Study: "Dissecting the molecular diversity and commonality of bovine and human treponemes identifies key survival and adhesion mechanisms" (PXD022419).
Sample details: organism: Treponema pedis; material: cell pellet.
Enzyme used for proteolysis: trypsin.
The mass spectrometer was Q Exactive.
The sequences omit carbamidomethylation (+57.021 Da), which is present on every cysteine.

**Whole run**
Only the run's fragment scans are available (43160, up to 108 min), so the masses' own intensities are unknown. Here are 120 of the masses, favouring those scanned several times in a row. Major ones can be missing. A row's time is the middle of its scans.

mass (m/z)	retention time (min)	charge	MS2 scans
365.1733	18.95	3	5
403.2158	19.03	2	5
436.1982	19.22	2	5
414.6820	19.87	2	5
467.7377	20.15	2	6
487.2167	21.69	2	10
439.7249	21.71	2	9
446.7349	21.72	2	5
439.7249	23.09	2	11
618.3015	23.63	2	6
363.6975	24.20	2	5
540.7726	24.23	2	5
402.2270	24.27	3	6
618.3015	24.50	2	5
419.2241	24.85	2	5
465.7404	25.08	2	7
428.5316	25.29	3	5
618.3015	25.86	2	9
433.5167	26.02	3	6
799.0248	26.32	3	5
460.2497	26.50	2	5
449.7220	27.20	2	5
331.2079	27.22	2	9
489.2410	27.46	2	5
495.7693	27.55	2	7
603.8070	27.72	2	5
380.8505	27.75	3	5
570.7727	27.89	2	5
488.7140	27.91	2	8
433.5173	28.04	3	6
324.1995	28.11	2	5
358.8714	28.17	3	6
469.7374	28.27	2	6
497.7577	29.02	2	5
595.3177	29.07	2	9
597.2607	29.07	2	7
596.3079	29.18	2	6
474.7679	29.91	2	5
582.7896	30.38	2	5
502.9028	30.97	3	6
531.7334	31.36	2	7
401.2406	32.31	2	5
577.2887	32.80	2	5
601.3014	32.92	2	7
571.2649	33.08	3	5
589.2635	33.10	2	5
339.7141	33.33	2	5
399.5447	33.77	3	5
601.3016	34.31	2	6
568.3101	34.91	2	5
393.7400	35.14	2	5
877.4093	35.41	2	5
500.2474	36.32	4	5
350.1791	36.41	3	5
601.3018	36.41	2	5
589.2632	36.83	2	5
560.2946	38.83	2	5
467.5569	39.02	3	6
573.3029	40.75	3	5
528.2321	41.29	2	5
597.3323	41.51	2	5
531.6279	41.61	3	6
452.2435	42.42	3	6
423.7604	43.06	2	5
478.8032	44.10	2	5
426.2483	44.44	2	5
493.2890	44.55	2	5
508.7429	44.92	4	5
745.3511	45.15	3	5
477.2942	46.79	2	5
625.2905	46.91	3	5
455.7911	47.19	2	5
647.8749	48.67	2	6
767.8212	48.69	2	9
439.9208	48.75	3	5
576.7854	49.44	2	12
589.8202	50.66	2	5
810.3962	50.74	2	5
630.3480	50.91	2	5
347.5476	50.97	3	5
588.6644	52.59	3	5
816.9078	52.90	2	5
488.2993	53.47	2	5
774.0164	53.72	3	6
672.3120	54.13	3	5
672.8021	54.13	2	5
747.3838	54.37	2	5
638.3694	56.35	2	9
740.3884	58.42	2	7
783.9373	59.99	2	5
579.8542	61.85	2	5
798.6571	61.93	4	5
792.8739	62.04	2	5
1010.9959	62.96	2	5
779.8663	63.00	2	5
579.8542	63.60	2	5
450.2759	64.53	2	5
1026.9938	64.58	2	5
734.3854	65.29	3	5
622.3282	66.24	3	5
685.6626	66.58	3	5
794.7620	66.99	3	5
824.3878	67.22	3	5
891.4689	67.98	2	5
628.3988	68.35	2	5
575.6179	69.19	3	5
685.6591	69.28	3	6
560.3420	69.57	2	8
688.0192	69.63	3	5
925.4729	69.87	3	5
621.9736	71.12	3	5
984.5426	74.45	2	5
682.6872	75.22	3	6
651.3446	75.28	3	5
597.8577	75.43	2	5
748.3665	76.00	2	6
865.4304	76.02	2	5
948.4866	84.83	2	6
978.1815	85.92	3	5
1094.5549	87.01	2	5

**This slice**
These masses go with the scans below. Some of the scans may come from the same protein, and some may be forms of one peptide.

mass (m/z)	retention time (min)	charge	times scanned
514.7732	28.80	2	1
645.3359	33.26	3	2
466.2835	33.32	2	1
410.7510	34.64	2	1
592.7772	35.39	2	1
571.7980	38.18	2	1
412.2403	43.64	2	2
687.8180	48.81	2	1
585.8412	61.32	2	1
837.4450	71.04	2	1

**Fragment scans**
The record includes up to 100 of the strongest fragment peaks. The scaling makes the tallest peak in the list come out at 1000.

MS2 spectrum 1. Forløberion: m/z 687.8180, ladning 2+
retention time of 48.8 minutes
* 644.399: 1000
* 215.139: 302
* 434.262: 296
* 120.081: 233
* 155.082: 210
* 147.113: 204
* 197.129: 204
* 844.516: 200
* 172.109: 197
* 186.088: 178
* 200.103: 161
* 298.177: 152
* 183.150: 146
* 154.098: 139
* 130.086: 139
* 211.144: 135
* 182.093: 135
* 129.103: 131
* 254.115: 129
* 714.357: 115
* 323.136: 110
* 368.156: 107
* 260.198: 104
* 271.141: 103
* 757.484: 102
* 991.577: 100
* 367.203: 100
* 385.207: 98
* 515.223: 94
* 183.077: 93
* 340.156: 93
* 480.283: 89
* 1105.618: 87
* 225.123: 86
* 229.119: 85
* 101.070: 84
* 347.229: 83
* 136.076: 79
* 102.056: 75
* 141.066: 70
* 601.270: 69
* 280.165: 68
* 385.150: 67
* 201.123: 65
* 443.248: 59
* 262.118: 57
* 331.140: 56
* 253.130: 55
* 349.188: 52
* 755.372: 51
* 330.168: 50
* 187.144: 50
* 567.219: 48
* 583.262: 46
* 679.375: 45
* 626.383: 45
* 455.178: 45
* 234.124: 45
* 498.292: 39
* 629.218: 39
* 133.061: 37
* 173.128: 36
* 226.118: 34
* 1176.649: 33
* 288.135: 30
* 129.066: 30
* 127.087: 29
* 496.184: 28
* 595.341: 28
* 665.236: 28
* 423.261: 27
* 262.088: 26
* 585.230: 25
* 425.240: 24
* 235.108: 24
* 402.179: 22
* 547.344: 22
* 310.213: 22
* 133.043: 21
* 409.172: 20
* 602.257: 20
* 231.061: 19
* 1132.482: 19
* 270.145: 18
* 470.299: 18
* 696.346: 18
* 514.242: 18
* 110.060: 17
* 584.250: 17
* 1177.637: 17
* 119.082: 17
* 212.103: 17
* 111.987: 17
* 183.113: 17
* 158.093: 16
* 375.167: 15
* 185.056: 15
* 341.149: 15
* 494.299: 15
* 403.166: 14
Top hit: ELDDFCTAYIK
Estimated confidence: firm
Marked peaks: 102.056 a(1), 120.081 imm F, 129.103 y(1)-H2O, 130.086 y(1)-NH3, 133.043 imm C(cam), 136.076 imm Y, 147.113 y(1), 215.139 a(2), 225.123 b(2)-H2O, 260.198 y(2), 298.177 y(5) 2+, 330.168 a(3), 340.156 b(3)-H2O, 423.261 y(3), 455.178 b(4)-H2O, 494.299 y(4), 496.184 internal CTAY, 595.341 y(5), 755.372 y(6)
Likely also present: QAANFSIPISSIK [z=2] - 200.103 b(2), 271.141 b(3), 347.229 y(3), 434.262 y(4), 547.344 y(5), 644.399 y(6), 757.484 y(7), 844.516 y(8), 991.577 y(9)

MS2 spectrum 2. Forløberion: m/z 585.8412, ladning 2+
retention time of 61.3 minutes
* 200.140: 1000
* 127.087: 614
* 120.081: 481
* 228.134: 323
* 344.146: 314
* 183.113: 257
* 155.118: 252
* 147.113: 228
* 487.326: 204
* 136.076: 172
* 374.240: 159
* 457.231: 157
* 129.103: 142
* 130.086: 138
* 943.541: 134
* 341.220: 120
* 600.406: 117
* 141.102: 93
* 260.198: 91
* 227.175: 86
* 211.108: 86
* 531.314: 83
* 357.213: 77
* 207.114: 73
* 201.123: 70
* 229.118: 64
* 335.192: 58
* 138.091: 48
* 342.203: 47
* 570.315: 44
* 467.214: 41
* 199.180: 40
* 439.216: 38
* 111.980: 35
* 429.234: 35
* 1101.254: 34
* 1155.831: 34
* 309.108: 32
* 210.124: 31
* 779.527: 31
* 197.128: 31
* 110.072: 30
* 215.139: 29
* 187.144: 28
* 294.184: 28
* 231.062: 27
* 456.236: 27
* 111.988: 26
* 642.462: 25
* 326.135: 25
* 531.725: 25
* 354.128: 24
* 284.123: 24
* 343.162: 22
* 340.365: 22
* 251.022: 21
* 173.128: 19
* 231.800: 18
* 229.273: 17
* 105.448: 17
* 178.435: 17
Top hit: NLDDLILNIK
Estimated confidence: firm
Marked peaks: 129.103 y(1)-H2O, 130.086 y(1)-NH3, 147.113 y(1), 199.180 internal LI-CO, 200.140 a(2), 201.123 internal LD-CO, 210.124 b(2)-H2O, 211.108 b(2)-NH3, 227.175 internal LI, 228.134 b(2), 229.118 internal LD, 231.062 internal DD, 260.198 y(2), 326.135 b(3)-NH3, 341.220 internal ILN, 342.203 internal DLI, 343.162 b(3), 344.146 internal LDD, 357.213 y(3)-NH3, 374.240 y(3), 457.231 internal LDDL, 487.326 y(4), 600.406 y(5), 943.541 y(8)

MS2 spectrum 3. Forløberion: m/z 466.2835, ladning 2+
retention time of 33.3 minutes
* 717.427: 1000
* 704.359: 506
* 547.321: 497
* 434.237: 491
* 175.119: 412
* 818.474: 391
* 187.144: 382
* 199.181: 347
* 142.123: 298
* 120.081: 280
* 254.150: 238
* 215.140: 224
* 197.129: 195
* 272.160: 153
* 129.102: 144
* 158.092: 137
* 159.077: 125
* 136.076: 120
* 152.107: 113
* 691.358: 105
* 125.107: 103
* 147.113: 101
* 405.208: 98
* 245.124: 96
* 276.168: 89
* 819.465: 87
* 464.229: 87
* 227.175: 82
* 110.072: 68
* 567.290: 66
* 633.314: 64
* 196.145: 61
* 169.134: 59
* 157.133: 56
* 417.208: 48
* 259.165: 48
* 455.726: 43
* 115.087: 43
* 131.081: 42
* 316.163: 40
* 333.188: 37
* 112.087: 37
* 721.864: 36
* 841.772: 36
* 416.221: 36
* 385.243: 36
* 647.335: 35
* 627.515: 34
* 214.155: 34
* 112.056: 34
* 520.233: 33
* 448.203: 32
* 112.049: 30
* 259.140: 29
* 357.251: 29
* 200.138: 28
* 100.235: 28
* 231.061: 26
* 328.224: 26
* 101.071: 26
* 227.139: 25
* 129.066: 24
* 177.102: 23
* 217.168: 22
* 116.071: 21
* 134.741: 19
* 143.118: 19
Top hit: LTGLITASR
Estimated confidence: firm
Marked peaks: 112.087 imm R-NH3, 131.081 internal TG-CO, 158.092 y(1)-NH3, 159.077 internal TG, 175.119 y(1), 187.144 a(2), 197.129 b(2)-H2O, 199.181 internal LI-CO, 215.140 b(2), 227.175 internal LI, 245.124 y(2)-NH3, 254.150 b(3)-H2O, 272.160 b(3), 316.163 y(3)-NH3, 328.224 internal LIT, 333.188 y(3), 357.251 a(4), 385.243 b(4), 416.221 y(4)-H2O, 417.208 y(4)-NH3, 434.237 y(4), 547.321 y(5), 717.427 y(7), 818.474 y(8)

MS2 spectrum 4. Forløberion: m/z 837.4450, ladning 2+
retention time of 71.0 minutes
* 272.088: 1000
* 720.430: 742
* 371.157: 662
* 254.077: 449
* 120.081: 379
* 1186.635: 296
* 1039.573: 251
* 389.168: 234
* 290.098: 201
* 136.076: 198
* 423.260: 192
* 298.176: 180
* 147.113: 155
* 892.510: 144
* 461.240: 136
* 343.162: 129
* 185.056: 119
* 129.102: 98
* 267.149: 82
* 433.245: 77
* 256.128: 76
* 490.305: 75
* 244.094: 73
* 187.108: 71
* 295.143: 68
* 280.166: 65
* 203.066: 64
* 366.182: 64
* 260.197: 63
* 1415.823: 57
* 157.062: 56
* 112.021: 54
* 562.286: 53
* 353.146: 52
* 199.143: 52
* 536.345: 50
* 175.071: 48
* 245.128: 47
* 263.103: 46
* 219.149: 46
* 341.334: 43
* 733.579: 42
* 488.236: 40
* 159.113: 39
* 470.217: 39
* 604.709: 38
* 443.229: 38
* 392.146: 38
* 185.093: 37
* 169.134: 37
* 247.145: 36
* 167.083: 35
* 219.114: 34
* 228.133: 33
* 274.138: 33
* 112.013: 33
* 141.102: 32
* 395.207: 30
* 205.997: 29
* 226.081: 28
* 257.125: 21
Top hit: DSSVVFFATPSLYLK
Estimated confidence: firm
Marked peaks: 120.081 imm F, 129.102 y(1)-H2O, 136.076 imm Y, 147.113 y(1), 159.113 internal SV-CO, 167.083 internal PS-H2O, 175.071 a(2), 185.056 b(2)-H2O, 185.093 internal PS, 187.108 internal SV, 199.143 internal VV, 203.066 b(2), 219.114 internal FA, 219.149 internal VF-CO, 247.145 internal VF, 256.128 internal SSV-H2O, 260.197 y(2), 267.149 internal FF-CO, 272.088 b(3)-H2O, 274.138 internal SSV, 280.166 internal PSL-H2O, 290.098 b(3), 295.143 internal FF, 298.176 internal PSL, 366.182 internal FFA, 371.157 b(4)-H2O, 389.168 b(4), 423.260 y(3), 433.245 internal SVVF, 461.240 internal PSLY, 488.236 b(5), 536.345 y(4), 720.430 y(6), 892.510 y(8), 1039.573 y(9)

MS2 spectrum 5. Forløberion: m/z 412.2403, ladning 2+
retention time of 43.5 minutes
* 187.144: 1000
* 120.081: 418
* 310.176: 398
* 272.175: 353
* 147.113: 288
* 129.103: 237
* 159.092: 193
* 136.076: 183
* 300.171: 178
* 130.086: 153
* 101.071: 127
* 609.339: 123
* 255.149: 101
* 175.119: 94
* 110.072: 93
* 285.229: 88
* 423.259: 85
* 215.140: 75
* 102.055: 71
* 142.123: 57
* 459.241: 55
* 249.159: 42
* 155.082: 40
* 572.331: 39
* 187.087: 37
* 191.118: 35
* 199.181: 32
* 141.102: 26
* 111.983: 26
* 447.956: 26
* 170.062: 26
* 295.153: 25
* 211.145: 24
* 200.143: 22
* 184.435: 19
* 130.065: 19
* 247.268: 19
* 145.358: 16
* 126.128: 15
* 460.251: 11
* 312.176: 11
Top hit: no peptide assigned

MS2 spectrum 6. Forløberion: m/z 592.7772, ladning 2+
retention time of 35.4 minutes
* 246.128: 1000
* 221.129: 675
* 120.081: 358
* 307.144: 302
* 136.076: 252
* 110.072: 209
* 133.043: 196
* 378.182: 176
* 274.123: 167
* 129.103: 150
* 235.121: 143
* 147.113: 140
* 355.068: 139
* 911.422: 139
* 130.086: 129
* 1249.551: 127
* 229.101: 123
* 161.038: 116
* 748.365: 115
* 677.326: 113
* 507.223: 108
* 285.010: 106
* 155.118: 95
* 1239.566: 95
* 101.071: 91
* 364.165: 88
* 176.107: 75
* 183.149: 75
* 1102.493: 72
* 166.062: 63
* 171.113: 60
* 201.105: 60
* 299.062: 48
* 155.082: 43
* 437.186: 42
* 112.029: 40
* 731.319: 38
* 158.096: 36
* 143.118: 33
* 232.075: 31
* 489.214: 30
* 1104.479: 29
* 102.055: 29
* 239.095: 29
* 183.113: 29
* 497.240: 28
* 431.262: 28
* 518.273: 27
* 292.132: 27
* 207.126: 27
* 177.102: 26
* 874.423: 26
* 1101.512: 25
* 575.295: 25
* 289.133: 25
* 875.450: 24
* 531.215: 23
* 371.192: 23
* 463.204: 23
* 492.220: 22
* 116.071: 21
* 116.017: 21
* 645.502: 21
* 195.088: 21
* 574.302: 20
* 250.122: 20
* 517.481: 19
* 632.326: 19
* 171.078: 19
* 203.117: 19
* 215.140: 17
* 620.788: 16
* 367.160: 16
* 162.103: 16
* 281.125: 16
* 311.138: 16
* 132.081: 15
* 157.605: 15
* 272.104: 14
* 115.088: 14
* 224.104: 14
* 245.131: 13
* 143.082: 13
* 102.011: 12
Top hit: CLYAGIEACK
Estimated confidence: firm
Marked peaks: 102.055 imm E, 129.103 y(1)-H2O, 130.086 y(1)-NH3, 133.043 a(1), 136.076 imm Y, 143.118 internal GI-CO, 147.113 y(1), 171.113 internal GI, 232.075 internal AC, 246.128 a(2), 274.123 b(2), 289.133 y(2)-H2O, 292.132 internal YAG, 307.144 y(2), 371.192 internal AGIE, 378.182 y(3), 437.186 b(3), 489.214 y(4)-H2O, 507.223 y(4), 677.326 y(6), 748.365 y(7)

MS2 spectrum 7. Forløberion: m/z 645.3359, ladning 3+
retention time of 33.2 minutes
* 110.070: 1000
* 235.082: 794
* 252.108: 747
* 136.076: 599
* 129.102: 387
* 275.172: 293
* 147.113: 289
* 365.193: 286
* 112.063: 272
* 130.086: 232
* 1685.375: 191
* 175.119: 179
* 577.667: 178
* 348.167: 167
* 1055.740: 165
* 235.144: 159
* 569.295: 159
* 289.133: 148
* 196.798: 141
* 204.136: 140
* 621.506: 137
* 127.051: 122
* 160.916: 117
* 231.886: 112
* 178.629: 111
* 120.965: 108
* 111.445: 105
Top hit: NHLVYVAGPSHGQEVAAGK
Estimated confidence: good
Marked peaks: 110.070 imm H, 129.102 y(1)-H2O, 130.086 y(1)-NH3, 136.076 imm Y, 147.113 y(1), 204.136 y(2), 235.082 b(2)-NH3, 252.108 b(2), 275.172 y(3), 348.167 b(3)-NH3, 365.193 b(3), 569.295 y(12) 2+

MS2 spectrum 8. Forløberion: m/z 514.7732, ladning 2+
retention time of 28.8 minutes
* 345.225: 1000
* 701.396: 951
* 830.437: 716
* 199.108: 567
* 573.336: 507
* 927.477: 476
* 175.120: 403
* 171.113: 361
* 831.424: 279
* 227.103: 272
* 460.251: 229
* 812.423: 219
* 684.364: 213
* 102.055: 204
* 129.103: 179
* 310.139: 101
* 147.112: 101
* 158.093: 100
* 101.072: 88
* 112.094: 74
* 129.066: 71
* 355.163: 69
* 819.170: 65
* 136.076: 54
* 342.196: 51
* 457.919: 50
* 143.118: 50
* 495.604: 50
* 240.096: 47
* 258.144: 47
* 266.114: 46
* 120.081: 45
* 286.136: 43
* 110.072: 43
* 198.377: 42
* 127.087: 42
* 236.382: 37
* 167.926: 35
Top hit: TPEQIDGIR
Estimated confidence: firm
Marked peaks: 101.072 imm Q, 102.055 imm E, 158.093 y(1)-NH3, 171.113 a(2), 175.120 y(1), 199.108 b(2), 227.103 internal PE, 310.139 b(3)-H2O, 342.196 y(6)-H2O 2+, 345.225 y(3), 355.163 internal PEQ, 460.251 y(4), 573.336 y(5), 684.364 y(6)-NH3, 701.396 y(6), 812.423 y(7)-H2O, 830.437 y(7)

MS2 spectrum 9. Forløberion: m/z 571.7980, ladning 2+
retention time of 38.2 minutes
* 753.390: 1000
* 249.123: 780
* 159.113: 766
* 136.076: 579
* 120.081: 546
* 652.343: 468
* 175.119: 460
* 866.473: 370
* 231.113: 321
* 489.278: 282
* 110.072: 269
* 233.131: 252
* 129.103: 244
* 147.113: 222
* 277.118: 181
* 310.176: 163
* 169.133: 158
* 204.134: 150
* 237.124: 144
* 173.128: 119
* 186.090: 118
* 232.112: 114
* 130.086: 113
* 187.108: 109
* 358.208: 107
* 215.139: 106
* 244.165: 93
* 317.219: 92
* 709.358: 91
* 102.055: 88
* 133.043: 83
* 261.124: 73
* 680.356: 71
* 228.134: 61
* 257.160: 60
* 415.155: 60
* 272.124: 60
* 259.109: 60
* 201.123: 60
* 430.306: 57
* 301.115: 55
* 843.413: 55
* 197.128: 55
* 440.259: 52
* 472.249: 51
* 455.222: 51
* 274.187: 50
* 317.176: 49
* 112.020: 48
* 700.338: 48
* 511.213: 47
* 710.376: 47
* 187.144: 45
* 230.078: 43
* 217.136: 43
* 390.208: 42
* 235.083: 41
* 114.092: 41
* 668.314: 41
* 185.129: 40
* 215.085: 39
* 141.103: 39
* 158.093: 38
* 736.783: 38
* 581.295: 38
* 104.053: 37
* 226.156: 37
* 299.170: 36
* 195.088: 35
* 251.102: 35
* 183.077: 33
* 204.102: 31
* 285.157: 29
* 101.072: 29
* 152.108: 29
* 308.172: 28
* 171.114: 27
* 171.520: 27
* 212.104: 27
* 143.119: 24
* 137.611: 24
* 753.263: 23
Top hit: EFITYNTVR
Estimated confidence: firm
Marked peaks: 102.055 a(1), 120.081 imm F, 136.076 imm Y, 158.093 y(1)-NH3, 173.128 internal TV-CO, 175.119 y(1), 187.144 internal IT-CO, 197.128 internal IT-H2O, 201.123 internal TV, 215.139 internal IT, 249.123 a(2), 257.160 y(2)-NH3, 259.109 b(2)-H2O, 274.187 y(2), 277.118 b(2), 358.208 y(3)-NH3, 472.249 y(4)-NH3, 489.278 y(4), 652.343 y(5), 753.390 y(6), 866.473 y(7)

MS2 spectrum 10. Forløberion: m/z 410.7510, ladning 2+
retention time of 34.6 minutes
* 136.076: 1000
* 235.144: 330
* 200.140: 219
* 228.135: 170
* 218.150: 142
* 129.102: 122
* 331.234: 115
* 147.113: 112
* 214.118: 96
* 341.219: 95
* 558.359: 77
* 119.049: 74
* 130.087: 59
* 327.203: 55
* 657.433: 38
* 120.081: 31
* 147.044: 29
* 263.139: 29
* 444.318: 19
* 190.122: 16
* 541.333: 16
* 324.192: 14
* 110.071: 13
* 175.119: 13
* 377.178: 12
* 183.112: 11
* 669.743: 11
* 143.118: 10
Top hit: YVNILAK
Estimated confidence: firm
Marked peaks: 129.102 y(1)-H2O, 130.087 y(1)-NH3, 136.076 imm Y, 147.113 y(1), 200.140 y(2)-H2O, 214.118 internal VN, 218.150 y(2), 228.135 internal NI, 235.144 a(2), 263.139 b(2), 327.203 internal VNI, 331.234 y(3), 341.219 internal NIL, 377.178 b(3), 444.318 y(4), 541.333 y(5)-NH3, 558.359 y(5), 657.433 y(6)

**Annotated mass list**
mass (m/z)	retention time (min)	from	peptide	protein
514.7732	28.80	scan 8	TPEQIDGIR	map
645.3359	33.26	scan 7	NHLVYVAGPSHGQEVAAGK	gpsA
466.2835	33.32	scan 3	LTGLITASR	gpsA
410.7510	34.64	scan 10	YVNILAK	gpsA
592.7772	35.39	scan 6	CLYAGIEACK	map
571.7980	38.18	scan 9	EFITYNTVR	Phosphoribosyl transferase (S6A8U0)
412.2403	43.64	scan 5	not assigned	-
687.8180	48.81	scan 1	ELDDFCTAYIK	map
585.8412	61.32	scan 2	NLDDLILNIK	gpsA
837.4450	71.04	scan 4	DSSVVFFATPSLYLK	gpsA

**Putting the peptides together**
- Scans 1, 6 and 8: 3 peptides of Methionine aminopeptidase (map, S6A242, Treponema pedis). These scans cover residues 6-14, 39-49 and 128-137 of its 248 residues.
- Scans 2, 3, 4, 7 and 10: 5 peptides of Glycerol-3-phosphate dehydrogenase [NAD(P)+] (gpsA, S6A2N2, Treponema pedis). These scans cover residues 72-86, 142-169, 293-302 and 316-322 of its 357 residues.